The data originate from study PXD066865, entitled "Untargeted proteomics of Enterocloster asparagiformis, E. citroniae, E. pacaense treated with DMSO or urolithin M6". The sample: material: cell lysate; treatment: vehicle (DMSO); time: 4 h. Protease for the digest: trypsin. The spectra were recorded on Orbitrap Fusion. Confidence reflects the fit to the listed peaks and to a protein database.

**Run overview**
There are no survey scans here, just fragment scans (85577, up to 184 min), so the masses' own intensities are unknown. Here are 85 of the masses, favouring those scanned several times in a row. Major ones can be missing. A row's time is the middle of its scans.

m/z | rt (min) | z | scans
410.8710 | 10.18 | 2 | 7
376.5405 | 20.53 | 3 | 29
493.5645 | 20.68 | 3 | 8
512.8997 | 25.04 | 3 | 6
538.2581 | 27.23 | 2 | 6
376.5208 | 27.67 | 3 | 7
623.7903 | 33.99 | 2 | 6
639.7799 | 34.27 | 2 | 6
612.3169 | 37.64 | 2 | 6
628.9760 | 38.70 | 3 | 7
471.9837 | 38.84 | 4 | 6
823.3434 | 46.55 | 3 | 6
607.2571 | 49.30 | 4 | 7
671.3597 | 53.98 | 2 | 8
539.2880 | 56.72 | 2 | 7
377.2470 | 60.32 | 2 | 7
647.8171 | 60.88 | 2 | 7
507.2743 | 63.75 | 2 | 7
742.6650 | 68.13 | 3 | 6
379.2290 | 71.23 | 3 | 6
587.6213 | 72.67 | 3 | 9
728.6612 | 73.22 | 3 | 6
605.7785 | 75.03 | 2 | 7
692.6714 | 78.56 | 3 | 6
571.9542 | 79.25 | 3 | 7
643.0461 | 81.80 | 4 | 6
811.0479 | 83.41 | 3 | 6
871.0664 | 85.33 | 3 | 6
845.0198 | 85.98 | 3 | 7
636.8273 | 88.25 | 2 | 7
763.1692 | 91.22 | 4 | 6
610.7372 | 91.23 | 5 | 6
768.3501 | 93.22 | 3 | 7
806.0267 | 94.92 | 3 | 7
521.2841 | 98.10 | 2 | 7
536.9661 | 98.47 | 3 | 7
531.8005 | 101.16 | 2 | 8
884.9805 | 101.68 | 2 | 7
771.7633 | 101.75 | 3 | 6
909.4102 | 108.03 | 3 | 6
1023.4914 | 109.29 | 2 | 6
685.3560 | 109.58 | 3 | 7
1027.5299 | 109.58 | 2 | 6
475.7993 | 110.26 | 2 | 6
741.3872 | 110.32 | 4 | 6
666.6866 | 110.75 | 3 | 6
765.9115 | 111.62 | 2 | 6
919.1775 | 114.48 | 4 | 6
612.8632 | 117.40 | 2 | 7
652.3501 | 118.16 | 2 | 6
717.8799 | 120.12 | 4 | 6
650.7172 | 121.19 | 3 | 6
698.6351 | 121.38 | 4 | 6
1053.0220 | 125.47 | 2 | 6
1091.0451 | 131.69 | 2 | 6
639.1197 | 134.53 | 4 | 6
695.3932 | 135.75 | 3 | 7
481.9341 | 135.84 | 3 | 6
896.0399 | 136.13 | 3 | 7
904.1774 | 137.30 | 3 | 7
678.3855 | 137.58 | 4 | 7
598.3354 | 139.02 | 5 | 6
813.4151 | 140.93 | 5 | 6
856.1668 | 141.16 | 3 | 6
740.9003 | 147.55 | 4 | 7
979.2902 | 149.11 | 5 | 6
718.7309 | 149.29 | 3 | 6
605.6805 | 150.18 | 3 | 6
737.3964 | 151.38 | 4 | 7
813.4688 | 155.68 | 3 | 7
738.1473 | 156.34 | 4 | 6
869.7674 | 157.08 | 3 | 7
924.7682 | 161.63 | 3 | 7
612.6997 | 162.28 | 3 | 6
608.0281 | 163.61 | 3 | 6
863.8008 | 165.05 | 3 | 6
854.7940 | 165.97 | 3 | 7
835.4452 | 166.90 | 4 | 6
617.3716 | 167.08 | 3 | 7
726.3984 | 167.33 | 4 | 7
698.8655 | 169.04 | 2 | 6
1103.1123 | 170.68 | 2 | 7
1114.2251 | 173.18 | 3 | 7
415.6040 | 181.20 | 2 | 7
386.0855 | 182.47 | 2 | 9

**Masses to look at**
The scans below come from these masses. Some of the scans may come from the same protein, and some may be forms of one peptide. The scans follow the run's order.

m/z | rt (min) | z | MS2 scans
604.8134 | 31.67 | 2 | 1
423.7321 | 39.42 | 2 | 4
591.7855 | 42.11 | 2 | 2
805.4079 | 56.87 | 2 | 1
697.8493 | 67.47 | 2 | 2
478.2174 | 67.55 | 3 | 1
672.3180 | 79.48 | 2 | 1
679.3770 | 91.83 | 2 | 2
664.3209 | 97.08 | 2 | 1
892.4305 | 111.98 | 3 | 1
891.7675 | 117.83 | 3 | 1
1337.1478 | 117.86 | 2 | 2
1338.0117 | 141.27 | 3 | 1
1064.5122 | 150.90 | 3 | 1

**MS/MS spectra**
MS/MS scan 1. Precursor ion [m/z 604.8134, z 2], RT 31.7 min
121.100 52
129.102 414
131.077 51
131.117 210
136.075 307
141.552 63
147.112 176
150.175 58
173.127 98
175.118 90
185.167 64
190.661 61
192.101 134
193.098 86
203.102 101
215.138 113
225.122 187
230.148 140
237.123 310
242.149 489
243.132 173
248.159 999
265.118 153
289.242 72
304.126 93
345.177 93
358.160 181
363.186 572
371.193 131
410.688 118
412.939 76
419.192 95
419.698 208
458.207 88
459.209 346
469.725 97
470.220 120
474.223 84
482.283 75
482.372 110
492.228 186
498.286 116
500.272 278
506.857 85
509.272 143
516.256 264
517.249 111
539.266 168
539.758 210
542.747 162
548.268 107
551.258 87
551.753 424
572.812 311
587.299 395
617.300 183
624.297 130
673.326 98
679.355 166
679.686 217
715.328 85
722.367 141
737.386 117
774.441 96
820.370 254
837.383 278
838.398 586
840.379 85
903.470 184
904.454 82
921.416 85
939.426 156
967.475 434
What it could be:
1. LQETIDKM[Oxidation]SK | 95%
Assignments:
129.10 → y1-H2O
147.11 → y1
225.12 → b2-NH3
242.15 → b2
371.19 → b3
509.27 → y4
539.27 → y9-H2O²⁺
539.76 → y9-NH3²⁺
548.27 → y9²⁺
572.81 → prec-CH4SO²⁺
624.30 → y5
737.39 → y6
903.47 → y8-CH4SO
967.48 → y8

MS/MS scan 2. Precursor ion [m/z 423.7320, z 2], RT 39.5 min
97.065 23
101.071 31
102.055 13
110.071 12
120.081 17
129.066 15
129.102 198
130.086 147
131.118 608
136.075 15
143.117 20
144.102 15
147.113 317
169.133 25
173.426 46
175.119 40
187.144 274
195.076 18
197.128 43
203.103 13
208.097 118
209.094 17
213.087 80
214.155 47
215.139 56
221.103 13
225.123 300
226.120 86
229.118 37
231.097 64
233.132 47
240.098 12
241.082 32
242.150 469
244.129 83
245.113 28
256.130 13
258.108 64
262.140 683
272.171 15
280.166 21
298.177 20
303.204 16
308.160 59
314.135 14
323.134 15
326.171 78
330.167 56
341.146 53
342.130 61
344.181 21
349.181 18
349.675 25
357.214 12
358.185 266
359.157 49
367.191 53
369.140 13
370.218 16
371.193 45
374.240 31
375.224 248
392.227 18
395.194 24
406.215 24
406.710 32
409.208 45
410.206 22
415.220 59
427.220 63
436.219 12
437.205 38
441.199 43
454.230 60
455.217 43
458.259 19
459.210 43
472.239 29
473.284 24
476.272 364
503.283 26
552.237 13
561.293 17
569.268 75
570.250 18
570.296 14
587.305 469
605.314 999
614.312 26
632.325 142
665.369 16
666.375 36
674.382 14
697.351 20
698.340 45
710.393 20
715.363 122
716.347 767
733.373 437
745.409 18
Relative to scan 1, the neutral mass is about 362.16 Da lighter. The peaks in common include scan 1's b2, b3 and y1. Shifted by that mass, divided by the ion's charge: scan 1's y5 to 262.14 (y2 here), y6 to 375.22 (y3 here), y8 to 605.31 (y5 here), y9²⁺ to 367.19 (y6²⁺ here).
What it could be:
1. LQETIDK | 99%
Assignments:
101.07 → imm(Q)
102.06 → imm(E)
129.10 → y1-H2O
130.09 → y1-NH3
147.11 → y1
203.10 → ET-CO internal
213.09 → ET-H2O internal
214.16 → a2
225.12 → b2-NH3
229.12 → ID internal
231.10 → ET internal
240.10 → QE-H2O internal
242.15 → b2
244.13 → y2-H2O
245.11 → y2-NH3
258.11 → QE internal
262.14 → y2
330.17 → TID internal
341.15 → QET-H2O internal
357.21 → y3-H2O
358.19 → y6-H2O²⁺
359.16 → QET internal
367.19 → y6²⁺
371.19 → b3
375.22 → y3
415.22 → prec-NH3²⁺
454.23 → b4-H2O
455.22 → b4-NH3
458.26 → y4-H2O
459.21 → ETID internal
472.24 → b4
476.27 → y4
587.31 → y5-H2O
605.31 → y5
715.36 → y6-H2O
716.35 → y6-NH3
733.37 → y6
Another precursor seems to contribute: TLEEAGVK (2+, m/z 423.73): b2 215.14, y3 303.20, b3 344.18, y4 374.24, y5 503.28, y6 632.33, y7 745.41

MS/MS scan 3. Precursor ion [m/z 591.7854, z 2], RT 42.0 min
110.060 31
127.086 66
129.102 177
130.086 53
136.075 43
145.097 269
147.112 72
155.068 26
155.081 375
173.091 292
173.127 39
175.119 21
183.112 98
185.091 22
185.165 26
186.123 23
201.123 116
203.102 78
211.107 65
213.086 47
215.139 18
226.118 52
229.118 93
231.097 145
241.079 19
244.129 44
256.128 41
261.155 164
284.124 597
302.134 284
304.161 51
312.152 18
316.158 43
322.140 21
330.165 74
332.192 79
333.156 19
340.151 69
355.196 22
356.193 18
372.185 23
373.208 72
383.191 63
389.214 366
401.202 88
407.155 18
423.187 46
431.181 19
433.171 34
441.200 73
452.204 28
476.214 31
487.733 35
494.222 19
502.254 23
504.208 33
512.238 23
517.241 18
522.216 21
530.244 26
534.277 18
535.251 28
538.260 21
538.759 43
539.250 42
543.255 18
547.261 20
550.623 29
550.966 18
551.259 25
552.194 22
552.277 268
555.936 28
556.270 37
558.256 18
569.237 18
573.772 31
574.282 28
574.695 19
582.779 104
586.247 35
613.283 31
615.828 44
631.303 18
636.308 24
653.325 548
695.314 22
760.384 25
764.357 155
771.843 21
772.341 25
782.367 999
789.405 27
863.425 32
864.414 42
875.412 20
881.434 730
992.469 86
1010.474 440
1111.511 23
What it could be:
1. ATEVETYGANK | 99%
Assignments:
129.10 → y1-H2O
130.09 → y1-NH3
136.08 → imm(Y)
145.10 → a2
147.11 → y1
155.08 → b2-H2O
173.09 → b2
201.12 → EV-CO internal
203.10 → TE-CO internal
211.11 → EV-H2O internal
213.09 → TE-H2O internal
229.12 → EV internal
231.10 → TE internal
244.13 → y2-NH3
261.16 → y2
284.12 → b3-H2O
302.13 → b3
312.15 → TEV-H2O internal
322.14 → TYG internal
330.17 → TEV internal
332.19 → y3
372.19 → y4-NH3
373.21 → a4
383.19 → b4-H2O
389.21 → y4
401.20 → b4
502.25 → a5
512.24 → b5-H2O
530.24 → b5
535.25 → y5-NH3
547.26 → y10-H2O²⁺
552.28 → y5
556.27 → y10²⁺
582.78 → prec-H2O²⁺
613.28 → b6-H2O
653.33 → y6
764.36 → y7-H2O
782.37 → y7
863.43 → y8-H2O
864.41 → y8-NH3
881.43 → y8
992.47 → y9-H2O
1010.47 → y9

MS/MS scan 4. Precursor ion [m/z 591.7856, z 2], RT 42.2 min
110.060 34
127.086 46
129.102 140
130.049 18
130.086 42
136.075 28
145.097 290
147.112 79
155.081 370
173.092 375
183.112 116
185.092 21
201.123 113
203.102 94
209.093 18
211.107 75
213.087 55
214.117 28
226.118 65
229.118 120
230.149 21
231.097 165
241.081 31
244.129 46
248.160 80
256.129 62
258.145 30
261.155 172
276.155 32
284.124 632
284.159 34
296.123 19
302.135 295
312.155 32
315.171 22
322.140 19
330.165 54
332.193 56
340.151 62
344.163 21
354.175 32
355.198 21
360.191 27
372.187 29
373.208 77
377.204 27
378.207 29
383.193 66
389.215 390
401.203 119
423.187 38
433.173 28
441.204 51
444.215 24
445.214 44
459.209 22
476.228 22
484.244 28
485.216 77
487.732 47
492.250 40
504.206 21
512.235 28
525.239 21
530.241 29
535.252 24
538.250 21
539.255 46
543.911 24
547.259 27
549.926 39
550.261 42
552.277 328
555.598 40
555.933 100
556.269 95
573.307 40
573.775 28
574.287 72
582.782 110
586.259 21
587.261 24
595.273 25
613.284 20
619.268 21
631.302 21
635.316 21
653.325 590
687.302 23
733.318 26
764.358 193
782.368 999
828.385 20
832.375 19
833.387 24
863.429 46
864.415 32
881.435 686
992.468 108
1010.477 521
The same precursor as scan 3 and at about the same time. Shared peaks include scan 3's y3, y4, y5, y6, y7, y8, y9 and y10²⁺.
What it could be:
1. ATEVETYGANK | 99%
Assignments:
129.10 → y1-H2O
130.09 → y1-NH3
136.08 → imm(Y)
145.10 → a2
147.11 → y1
155.08 → b2-H2O
173.09 → b2
201.12 → EV-CO internal
203.10 → TE-CO internal
211.11 → EV-H2O internal
213.09 → TE-H2O internal
229.12 → EV internal
231.10 → TE internal
244.13 → y2-NH3
261.16 → y2
284.12 → b3-H2O
302.14 → b3
312.16 → TEV-H2O internal
322.14 → TYG internal
330.17 → TEV internal
332.19 → y3
372.19 → y4-NH3
373.21 → a4
383.19 → b4-H2O
389.22 → y4
401.20 → b4
459.21 → TEVE internal
512.24 → b5-H2O
530.24 → b5
535.25 → y5-NH3
547.26 → y10-H2O²⁺
552.28 → y5
556.27 → y10²⁺
582.78 → prec-H2O²⁺
613.28 → b6-H2O
635.32 → y6-H2O
653.33 → y6
764.36 → y7-H2O
782.37 → y7
863.43 → y8-H2O
864.42 → y8-NH3
881.44 → y8
992.47 → y9-H2O
1010.48 → y9

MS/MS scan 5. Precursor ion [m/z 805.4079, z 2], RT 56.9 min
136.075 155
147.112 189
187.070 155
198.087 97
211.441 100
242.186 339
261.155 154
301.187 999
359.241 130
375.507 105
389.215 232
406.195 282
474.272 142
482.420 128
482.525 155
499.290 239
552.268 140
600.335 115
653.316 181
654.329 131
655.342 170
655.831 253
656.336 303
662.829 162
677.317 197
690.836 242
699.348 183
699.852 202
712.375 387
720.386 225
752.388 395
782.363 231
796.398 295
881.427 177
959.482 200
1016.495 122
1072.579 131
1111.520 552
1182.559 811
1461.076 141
Compared with scan 4, this peptide measures about 427.24 Da heavier. Shared peaks include that scan's y1, y2, y4, y5, y6, y7 and y8. Shifted by that mass: that scan's b2 to 600.34 (b6 here).
What it could be:
1. GELKATEVETYGANK | 99%
Assignments:
136.08 → imm(Y)
147.11 → y1
187.07 → b2
242.19 → LK internal
261.16 → y2
301.19 → KAT internal
389.22 → y4
499.29 → b5
552.27 → y5
600.34 → b6
653.32 → y6
655.83 → y12²⁺
656.34 → y12²⁺ iso1
712.38 → y13²⁺
782.36 → y7
796.40 → prec-H2O²⁺
881.43 → y8
1111.52 → y10
1182.56 → y11

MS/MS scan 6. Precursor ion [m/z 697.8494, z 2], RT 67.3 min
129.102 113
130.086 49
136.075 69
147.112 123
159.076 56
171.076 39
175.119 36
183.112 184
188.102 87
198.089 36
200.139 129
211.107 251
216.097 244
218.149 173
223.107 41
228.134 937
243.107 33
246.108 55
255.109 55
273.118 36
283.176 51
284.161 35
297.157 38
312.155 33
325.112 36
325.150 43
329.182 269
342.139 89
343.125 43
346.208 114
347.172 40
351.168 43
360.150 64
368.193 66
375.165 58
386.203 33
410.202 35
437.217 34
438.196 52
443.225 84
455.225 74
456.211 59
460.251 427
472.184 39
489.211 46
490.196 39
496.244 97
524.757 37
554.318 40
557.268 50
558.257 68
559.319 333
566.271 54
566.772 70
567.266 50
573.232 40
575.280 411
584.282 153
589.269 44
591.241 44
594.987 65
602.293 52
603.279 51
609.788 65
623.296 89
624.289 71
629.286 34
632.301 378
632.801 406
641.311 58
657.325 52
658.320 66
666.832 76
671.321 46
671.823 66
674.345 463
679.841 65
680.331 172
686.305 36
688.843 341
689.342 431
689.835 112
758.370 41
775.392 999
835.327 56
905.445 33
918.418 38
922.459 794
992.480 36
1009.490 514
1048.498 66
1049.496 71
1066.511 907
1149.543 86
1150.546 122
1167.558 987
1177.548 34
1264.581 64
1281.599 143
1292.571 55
What it could be:
1. INTGSFTDVNQAK | 99%
Assignments:
129.10 → y1-H2O
130.09 → y1-NH3
147.11 → y1
159.08 → TG internal
188.10 → NT-CO internal
198.09 → NT-H2O internal
200.14 → a2
211.11 → b2-NH3
216.10 → NT internal
218.15 → y2
228.13 → b2
243.11 → NQ internal
246.11 → TGS internal
255.11 → NTG-H2O internal
273.12 → NTG internal
312.16 → b3-NH3
329.18 → b3
346.21 → y3
360.15 → NTGS internal
368.19 → b4-H2O
386.20 → b4
443.23 → y4-NH3
455.23 → b5-H2O
456.21 → b5-NH3
460.25 → y4
496.24 → y9-H2O²⁺
524.76 → y10-H2O²⁺
559.32 → y5
575.28 → y11-H2O²⁺
584.28 → y11²⁺
602.29 → b6-H2O
603.28 → b6-NH3
632.30 → y12-H2O²⁺
632.80 → y12-NH3²⁺
641.31 → y12²⁺
657.33 → y6-NH3
674.35 → y6
688.84 → prec-H2O²⁺
689.34 → prec-NH3²⁺
758.37 → y7-NH3
775.39 → y7
905.45 → y8-NH3
918.42 → b9-NH3
922.46 → y8
1009.49 → y9
1048.50 → y10-H2O
1049.50 → b10
1066.51 → y10
1149.54 → y11-H2O
1150.55 → y11-NH3
1167.56 → y11
1177.55 → b11
1264.58 → y12-NH3
1281.60 → y12

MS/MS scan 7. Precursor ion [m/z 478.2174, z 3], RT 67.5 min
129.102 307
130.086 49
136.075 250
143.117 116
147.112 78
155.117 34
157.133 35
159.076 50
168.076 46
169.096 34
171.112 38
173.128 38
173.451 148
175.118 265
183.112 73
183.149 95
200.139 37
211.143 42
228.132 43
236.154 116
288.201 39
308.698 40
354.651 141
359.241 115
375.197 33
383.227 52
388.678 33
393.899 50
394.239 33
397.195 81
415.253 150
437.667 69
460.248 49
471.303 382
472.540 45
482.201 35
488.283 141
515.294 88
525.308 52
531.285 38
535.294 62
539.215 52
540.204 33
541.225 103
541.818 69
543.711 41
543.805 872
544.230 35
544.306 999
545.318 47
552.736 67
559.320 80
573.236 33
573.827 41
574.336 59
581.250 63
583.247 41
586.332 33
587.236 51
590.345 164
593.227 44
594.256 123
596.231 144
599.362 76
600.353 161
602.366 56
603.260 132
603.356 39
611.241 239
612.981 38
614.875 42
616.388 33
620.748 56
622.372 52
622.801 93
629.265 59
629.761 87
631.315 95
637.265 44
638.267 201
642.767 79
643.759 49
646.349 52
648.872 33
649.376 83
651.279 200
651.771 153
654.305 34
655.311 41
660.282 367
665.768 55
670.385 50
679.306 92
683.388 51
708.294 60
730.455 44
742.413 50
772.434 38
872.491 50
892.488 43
What it could be:
1. INTGSFTDVNQAK with a calcium ion in place of two protons (+37.947 Da) (unlocalised) | 40%
Assignments:
129.10 → y1-H2O
130.09 → y1-NH3
147.11 → y1
200.14 → a2
228.13 → b2
460.25 → y4
472.54 → prec-NH3³⁺
552.74 → y10²⁺
559.32 → y5
594.26 → y11-H2O²⁺
603.26 → y11²⁺
651.28 → y12-H2O²⁺
651.77 → y12-NH3²⁺
660.28 → y12²⁺

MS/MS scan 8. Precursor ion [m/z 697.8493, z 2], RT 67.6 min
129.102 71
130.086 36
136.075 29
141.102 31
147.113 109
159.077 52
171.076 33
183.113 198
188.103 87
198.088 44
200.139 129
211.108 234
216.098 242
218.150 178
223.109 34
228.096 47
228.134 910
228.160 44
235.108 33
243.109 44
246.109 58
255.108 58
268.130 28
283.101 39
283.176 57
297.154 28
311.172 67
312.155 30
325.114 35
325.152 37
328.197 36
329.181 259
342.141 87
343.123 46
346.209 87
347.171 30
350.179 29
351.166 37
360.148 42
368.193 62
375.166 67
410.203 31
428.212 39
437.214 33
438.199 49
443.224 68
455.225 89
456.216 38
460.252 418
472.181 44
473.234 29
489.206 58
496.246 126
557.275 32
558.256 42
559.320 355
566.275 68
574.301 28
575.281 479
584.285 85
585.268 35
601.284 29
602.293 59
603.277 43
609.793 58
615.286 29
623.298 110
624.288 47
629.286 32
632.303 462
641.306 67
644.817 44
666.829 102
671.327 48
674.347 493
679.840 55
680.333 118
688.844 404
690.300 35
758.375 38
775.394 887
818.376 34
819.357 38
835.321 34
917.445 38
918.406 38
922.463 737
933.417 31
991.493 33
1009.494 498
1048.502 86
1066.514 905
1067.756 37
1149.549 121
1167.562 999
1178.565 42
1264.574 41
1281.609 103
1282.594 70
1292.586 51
Same precursor as scan 6 and at about the same time. Shared peaks include scan 6's y7, y8, y9, y10, y11, y11²⁺, y12 and y12²⁺.
What it could be:
1. INTGSFTDVNQAK | 99%
Assignments:
129.10 → y1-H2O
130.09 → y1-NH3
147.11 → y1
159.08 → TG internal
188.10 → NT-CO internal
198.09 → NT-H2O internal
200.14 → a2
211.11 → b2-NH3
216.10 → NT internal
218.15 → y2
228.10 → TGS-H2O internal
228.13 → b2
235.11 → SF internal
243.11 → NQ internal
246.11 → TGS internal
311.17 → b3-H2O
312.16 → b3-NH3
328.20 → y3-H2O
329.18 → b3
346.21 → y3
360.15 → NTGS internal
368.19 → b4-H2O
443.22 → y4-NH3
455.23 → b5-H2O
460.25 → y4
473.23 → b5
496.25 → y9-H2O²⁺
559.32 → y5
575.28 → y11-H2O²⁺
584.29 → y11²⁺
602.29 → b6-H2O
603.28 → b6-NH3
632.30 → y12-H2O²⁺
641.31 → y12²⁺
674.35 → y6
688.84 → prec-H2O²⁺
758.38 → y7-NH3
775.39 → y7
819.36 → b8-NH3
922.46 → y8
991.49 → y9-H2O
1009.49 → y9
1048.50 → y10-H2O
1066.51 → y10
1149.55 → y11-H2O
1167.56 → y11
1264.57 → y12-NH3
1281.61 → y12

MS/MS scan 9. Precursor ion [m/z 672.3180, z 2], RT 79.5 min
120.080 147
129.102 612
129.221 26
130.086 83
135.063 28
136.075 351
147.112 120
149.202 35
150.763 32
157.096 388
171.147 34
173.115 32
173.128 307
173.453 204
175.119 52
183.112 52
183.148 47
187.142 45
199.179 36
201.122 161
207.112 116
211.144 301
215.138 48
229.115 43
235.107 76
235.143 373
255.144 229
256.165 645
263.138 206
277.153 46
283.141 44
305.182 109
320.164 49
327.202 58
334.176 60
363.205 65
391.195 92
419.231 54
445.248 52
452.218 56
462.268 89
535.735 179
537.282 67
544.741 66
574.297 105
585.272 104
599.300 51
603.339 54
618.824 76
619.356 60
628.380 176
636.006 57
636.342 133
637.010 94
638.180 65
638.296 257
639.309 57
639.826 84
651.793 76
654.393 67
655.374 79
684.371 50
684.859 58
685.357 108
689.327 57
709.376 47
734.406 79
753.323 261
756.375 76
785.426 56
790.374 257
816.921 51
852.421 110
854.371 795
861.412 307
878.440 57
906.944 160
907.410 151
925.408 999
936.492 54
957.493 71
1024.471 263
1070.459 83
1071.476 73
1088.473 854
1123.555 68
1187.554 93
What it could be:
1. GVVYATDWM[Oxidation]GTK | 99%
Assignments:
129.10 → a2
130.09 → y1-NH3
136.08 → imm(Y)
147.11 → y1
157.10 → b2
207.11 → YA-CO internal
235.11 → YA internal
235.14 → VY-CO internal
256.17 → b3
263.14 → VY internal
305.18 → y3
334.18 → VYA internal
419.23 → b4
452.22 → y4
535.74 → y9-H2O²⁺
544.74 → y9²⁺
574.30 → y5-CH4SO
585.27 → y10-H2O²⁺
638.30 → y5
689.33 → y6-CH4SO
753.32 → y6
790.37 → y7-CH4SO
854.37 → y7
861.41 → y8-CH4SO
925.41 → y8
1024.47 → y9-CH4SO
1070.46 → y9-H2O
1088.47 → y9

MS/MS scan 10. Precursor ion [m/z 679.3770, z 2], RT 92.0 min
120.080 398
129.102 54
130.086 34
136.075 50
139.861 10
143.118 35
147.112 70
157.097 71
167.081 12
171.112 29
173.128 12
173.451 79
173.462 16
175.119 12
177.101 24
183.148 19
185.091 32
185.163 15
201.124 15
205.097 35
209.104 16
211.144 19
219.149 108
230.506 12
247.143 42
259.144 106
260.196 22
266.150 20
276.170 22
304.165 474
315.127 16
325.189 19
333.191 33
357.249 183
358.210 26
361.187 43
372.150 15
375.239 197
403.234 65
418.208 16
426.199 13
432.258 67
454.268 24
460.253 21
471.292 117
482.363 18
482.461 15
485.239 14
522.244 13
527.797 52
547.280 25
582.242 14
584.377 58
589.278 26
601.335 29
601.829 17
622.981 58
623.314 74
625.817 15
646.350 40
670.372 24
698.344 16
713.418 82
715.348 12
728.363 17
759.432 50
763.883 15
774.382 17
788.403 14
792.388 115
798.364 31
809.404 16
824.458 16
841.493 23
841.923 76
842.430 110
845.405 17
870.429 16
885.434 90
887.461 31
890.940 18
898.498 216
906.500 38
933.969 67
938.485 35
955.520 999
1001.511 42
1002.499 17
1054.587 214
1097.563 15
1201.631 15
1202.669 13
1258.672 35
What it could be:
1. VGFVGGQEINPIK | 99%
Assignments:
120.08 → imm(F)
129.10 → a2
130.09 → y1-NH3
147.11 → y1
157.10 → b2
177.10 → GF-CO internal
183.15 → PI-CO internal
205.10 → GF internal
211.14 → PI internal
219.15 → FV-CO internal
247.14 → FV internal
260.20 → y2
276.17 → a3
304.17 → b3
315.13 → GQE internal
325.19 → INP internal
357.25 → y3
361.19 → GFVG internal
372.15 → GGQE internal
375.24 → a4
403.23 → b4
454.27 → y4-NH3
460.25 → b5
471.29 → y4
527.80 → y10²⁺
584.38 → y5
601.34 → y11²⁺
670.37 → prec-H2O²⁺
713.42 → y6
774.38 → b8
824.46 → y7-NH3
870.43 → b9-NH3
887.46 → b9
898.50 → y8
938.49 → y9-NH3
955.52 → y9
1001.51 → b10
1054.59 → y10
1258.67 → y12
Another precursor seems to contribute: VAPSVGAEQEYFLVDREK (3+, m/z 679.68): b2 171.11, y3 432.26, y4 547.28, y5 646.35, y6 759.43, y7 906.50

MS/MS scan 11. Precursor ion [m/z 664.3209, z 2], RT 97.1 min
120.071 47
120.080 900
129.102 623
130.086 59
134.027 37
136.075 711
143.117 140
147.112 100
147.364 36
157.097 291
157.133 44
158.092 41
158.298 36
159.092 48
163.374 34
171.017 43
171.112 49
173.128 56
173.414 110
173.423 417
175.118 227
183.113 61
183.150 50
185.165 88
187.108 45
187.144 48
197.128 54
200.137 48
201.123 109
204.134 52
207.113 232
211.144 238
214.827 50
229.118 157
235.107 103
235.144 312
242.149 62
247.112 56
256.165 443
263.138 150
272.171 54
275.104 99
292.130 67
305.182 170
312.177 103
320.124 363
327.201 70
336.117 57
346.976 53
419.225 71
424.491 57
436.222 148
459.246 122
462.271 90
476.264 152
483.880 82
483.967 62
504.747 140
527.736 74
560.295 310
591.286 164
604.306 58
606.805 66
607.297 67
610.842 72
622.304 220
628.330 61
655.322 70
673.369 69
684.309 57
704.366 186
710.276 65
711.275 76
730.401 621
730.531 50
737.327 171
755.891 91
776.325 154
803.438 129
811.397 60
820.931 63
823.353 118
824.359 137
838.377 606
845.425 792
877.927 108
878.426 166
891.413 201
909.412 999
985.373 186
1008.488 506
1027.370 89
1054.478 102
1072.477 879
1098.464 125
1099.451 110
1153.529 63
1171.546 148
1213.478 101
Compared with scan 9, the neutral mass is about 15.99 Da lighter. Shared peaks include scan 9's b2, b3, b4, y1 and y3. Moved by the same mass: scan 9's y4 to 436.22, y5 to 622.30, y6 to 737.33, y7 to 838.38, y8 to 909.41.
What it could be:
1. GVVYATDWMGTK | 98%
Assignments:
129.10 → a2
130.09 → y1-NH3
136.08 → imm(Y)
147.11 → y1
157.10 → b2
159.09 → imm(W)
256.17 → b3
305.18 → y3
419.23 → b4
436.22 → y4
527.74 → y9-H2O²⁺
622.30 → y5
655.32 → prec-H2O²⁺
737.33 → y6
838.38 → y7
909.41 → y8
1072.48 → y9
1153.53 → y10-H2O
1171.55 → y10

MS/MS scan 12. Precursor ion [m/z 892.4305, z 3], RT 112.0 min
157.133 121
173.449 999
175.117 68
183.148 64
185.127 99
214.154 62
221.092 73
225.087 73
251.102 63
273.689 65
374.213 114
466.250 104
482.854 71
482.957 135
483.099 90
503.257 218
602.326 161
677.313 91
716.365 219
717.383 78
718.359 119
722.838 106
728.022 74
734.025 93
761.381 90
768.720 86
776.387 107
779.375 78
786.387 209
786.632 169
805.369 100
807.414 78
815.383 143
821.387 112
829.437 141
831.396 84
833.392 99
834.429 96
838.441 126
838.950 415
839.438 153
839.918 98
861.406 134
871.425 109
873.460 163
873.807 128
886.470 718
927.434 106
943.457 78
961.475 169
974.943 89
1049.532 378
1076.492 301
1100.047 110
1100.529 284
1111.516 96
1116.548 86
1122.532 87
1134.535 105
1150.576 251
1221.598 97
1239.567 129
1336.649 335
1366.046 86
What it could be:
1. LGSSGFQQGVDYVN[Deamidated]ATYGLNVEAQR via the M+1 peak | 90%
Assignments:
175.12 → y1
374.21 → y3
503.26 → y4
602.33 → y5
677.31 → b7
716.37 → y6
718.36 → y13²⁺
805.37 → b8
829.44 → y7
886.47 → y8
943.46 → b10-H2O
961.48 → b10
1049.53 → y9
1076.49 → b11
1150.58 → y10
1239.57 → b12
1336.65 → y12

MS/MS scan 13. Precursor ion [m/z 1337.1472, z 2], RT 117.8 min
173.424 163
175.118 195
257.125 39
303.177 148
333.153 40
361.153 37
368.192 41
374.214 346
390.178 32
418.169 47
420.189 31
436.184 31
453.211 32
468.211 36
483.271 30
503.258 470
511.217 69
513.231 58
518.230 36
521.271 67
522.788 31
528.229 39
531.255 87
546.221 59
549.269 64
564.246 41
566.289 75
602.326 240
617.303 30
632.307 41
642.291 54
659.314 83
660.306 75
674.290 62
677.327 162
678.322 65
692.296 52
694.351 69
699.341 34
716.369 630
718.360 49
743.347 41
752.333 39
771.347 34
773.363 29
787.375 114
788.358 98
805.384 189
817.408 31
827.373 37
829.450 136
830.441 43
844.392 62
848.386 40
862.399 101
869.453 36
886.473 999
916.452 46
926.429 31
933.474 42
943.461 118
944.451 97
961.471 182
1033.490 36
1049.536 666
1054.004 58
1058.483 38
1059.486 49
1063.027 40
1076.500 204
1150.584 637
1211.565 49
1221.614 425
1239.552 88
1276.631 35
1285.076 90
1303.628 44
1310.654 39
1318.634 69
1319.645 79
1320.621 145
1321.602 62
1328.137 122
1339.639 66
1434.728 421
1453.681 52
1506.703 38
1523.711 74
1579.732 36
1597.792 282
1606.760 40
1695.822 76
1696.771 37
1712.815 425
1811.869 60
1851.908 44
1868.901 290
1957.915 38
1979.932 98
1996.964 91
What it could be:
1. LGSSGFQQGVDYVNATYGLNVEAQR | 99%
Assignments:
175.12 → y1
257.13 → QQ internal
303.18 → y2
333.15 → GFQ internal
374.21 → y3
420.19 → SGFQ internal
503.26 → y4
521.27 → a6
531.26 → b6-H2O
549.27 → b6
602.33 → y5
659.31 → b7-H2O
660.31 → b7-NH3
677.33 → b7
699.34 → y6-NH3
716.37 → y6
787.38 → b8-H2O
788.36 → b8-NH3
805.38 → b8
829.45 → y7
844.39 → b9-H2O
862.40 → b9
869.45 → y8-NH3
886.47 → y8
933.47 → a10
943.46 → b10-H2O
944.45 → b10-NH3
961.47 → b10
1049.54 → y9
1054.00 → y19-H2O²⁺
1058.48 → b11-H2O
1059.49 → b11-NH3
1063.03 → y19²⁺
1076.50 → b11
1150.58 → y10
1211.57 → a12
1221.61 → y11
1239.55 → b12
1318.63 → y12-NH3
1319.65 → y12-NH3 iso1
1320.62 → b13-H2O
1321.60 → b13-NH3
1328.14 → prec-H2O²⁺
1434.73 → y13
1506.70 → b15-NH3
1523.71 → b15
1597.79 → y14
1606.76 → b16-H2O
1712.82 → y15
1811.87 → y16
1868.90 → y17
1957.92 → b19
1979.93 → y18-NH3
1996.96 → y18

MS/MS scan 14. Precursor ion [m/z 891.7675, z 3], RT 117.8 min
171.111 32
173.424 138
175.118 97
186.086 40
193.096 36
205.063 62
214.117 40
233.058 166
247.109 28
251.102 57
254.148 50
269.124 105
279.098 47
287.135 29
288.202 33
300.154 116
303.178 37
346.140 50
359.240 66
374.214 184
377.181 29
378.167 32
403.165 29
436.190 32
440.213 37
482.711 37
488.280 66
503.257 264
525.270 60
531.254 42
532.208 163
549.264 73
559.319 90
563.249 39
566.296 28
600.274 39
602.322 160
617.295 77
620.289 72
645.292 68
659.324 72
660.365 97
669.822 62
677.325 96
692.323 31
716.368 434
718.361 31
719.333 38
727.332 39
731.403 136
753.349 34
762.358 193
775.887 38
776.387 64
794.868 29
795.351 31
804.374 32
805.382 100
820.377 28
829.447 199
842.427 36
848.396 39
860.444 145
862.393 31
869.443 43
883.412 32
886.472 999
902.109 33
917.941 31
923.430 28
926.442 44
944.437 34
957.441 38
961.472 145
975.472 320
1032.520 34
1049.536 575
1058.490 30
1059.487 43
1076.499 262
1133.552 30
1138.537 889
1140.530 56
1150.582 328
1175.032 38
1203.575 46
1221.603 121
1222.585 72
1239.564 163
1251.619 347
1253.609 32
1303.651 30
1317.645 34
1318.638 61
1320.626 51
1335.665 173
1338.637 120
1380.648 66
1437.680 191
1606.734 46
The same neutral mass as scan 13, in a different charge state and at about the same time. Shared peaks include that scan's y3, y4, y5, y6, y7, y8, y9 and y10.
What it could be:
1. LGSSGFQQGVDYVNATYGLNVEAQR | 99%
Assignments:
171.11 → b2
175.12 → y1
186.09 → QG internal
214.12 → VN internal
251.10 → DY-CO internal
269.12 → NAT-H2O internal
279.10 → DY internal
287.14 → NAT internal
300.15 → VEA internal
303.18 → y2
374.21 → y3
377.18 → YVN internal
378.17 → VDY internal
503.26 → y4
525.27 → y9²⁺
531.25 → b6-H2O
549.26 → b6
602.32 → y5
677.33 → b7
716.37 → y6
805.38 → b8
829.45 → y7
848.40 → y15-NH3²⁺
862.39 → b9
869.44 → y8-NH3
886.47 → y8
926.44 → y17-NH3²⁺
944.44 → b10-NH3
961.47 → b10
1032.52 → y9-NH3
1049.54 → y9
1058.49 → b11-H2O
1076.50 → b11
1133.55 → y10-NH3
1150.58 → y10
1239.56 → b12
1317.65 → y12-H2O
1318.64 → y12-NH3
1320.63 → b13-H2O
1335.67 → y12
1338.64 → b13
1606.73 → b16-H2O

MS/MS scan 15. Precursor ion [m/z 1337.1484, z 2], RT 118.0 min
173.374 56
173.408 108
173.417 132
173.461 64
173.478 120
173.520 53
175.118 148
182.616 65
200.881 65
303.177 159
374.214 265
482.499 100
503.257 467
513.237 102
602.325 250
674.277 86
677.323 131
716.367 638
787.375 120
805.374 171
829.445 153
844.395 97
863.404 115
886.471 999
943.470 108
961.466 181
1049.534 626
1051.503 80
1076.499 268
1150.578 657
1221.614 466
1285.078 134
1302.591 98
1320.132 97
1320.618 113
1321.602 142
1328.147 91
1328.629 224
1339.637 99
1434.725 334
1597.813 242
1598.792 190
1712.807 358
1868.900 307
Same neutral mass as scan 14, in a different charge state and at about the same time. Shared peaks include scan 14's y3, y4, y5, y6, y7, y8, y9 and y10.
What it could be:
1. LGSSGFQQGVDYVNATYGLNVEAQR | 99%
Assignments:
175.12 → y1
303.18 → y2
374.21 → y3
503.26 → y4
602.33 → y5
677.32 → b7
716.37 → y6
787.38 → b8-H2O
805.37 → b8
829.45 → y7
844.40 → b9-H2O
886.47 → y8
943.47 → b10-H2O
961.47 → b10
1049.53 → y9
1076.50 → b11
1150.58 → y10
1221.61 → y11
1320.62 → b13-H2O
1321.60 → b13-NH3
1328.15 → prec-H2O²⁺
1328.63 → prec-NH3²⁺
1434.73 → y13
1597.81 → y14
1712.81 → y15
1868.90 → y17

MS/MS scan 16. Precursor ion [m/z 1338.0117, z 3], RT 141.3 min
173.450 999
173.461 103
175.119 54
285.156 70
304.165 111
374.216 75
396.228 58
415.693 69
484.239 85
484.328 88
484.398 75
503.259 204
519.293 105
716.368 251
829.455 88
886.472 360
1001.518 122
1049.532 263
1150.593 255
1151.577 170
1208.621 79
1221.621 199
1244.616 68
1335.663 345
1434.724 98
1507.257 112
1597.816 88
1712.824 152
Relative to scan 15, this peptide measures about 1338.73 Da heavier. Shared peaks include that scan's y7, y8, y9, y10, y11, y13, y14 and y15.
What it could be:
1. VGFVGGQEINPIKLGSSGFQQGVDYVNATYGLNVEAQR | 90%
Assignments:
175.12 → y1
285.16 → QGV internal
304.17 → b3
374.22 → y3
503.26 → y4
716.37 → y6
829.46 → y7
886.47 → y8
1001.52 → b10
1049.53 → y9
1150.59 → y10
1221.62 → y11
1335.66 → y12
1434.72 → y13
1597.82 → y14
1712.82 → y15

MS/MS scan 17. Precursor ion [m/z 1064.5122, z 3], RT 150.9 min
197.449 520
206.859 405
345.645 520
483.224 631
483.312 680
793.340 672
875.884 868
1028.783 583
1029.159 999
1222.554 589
What it could be:
1. ETAISIIEGGADVIAPMANDASTGIMEAGEEK via the M+1 peak | 60%
Assignments:
793.34 → y7
875.88 → y17²⁺
1222.55 → y12

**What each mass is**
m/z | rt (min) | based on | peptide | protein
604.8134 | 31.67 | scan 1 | LQETIDKM[Oxidation]SK | Basic membrane protein (C0CYV2)
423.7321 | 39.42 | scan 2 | LQETIDK | Basic membrane protein (C0CYV2)
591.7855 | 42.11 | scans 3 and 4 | ATEVETYGANK | Basic membrane protein (C0CYV2)
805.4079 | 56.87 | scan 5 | GELKATEVETYGANK | Basic membrane protein (C0CYV2)
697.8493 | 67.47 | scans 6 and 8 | INTGSFTDVNQAK | Basic membrane protein (C0CYV2)
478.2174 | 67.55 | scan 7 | INTGSFTDVNQAK + a calcium ion in place of two protons (+37.947 Da) (site open) (only a guess) | Basic membrane protein (C0CYV2), if the peptide is right
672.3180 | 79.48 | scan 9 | GVVYATDWM[Oxidation]GTK | Basic membrane protein (C0CYV2)
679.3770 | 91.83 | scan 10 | VGFVGGQEINPIK | Basic membrane protein (C0CYV2)
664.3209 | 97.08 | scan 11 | GVVYATDWMGTK | Basic membrane protein (C0CYV2)
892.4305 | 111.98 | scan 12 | LGSSGFQQGVDYVN[Deamidated]ATYGLNVEAQR via the M+1 peak | Basic membrane protein (C0CYV2)
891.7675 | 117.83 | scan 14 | LGSSGFQQGVDYVNATYGLNVEAQR | Basic membrane protein (C0CYV2)
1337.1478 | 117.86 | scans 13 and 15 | LGSSGFQQGVDYVNATYGLNVEAQR | Basic membrane protein (C0CYV2)
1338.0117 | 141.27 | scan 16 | VGFVGGQEINPIKLGSSGFQQGVDYVNATYGLNVEAQR | Basic membrane protein (C0CYV2)
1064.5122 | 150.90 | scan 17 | ETAISIIEGGADVIAPMANDASTGIMEAGEEK via the M+1 peak (uncertain) | Basic membrane protein (C0CYV2), if the peptide is right

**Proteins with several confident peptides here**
- Scans 1, 2, 3, 4, 5, 6, 8, 9, 10, 11, 12, 13, 14, 15 and 16: 9 peptides of Basic membrane protein (CLOSTASPAR_02179, C0CYV2, [Clostridium] asparagiforme). These scans cover residues 185-235, 308-334 and 343-352 of its 360 residues. Scans 7 and 17 may belong here too.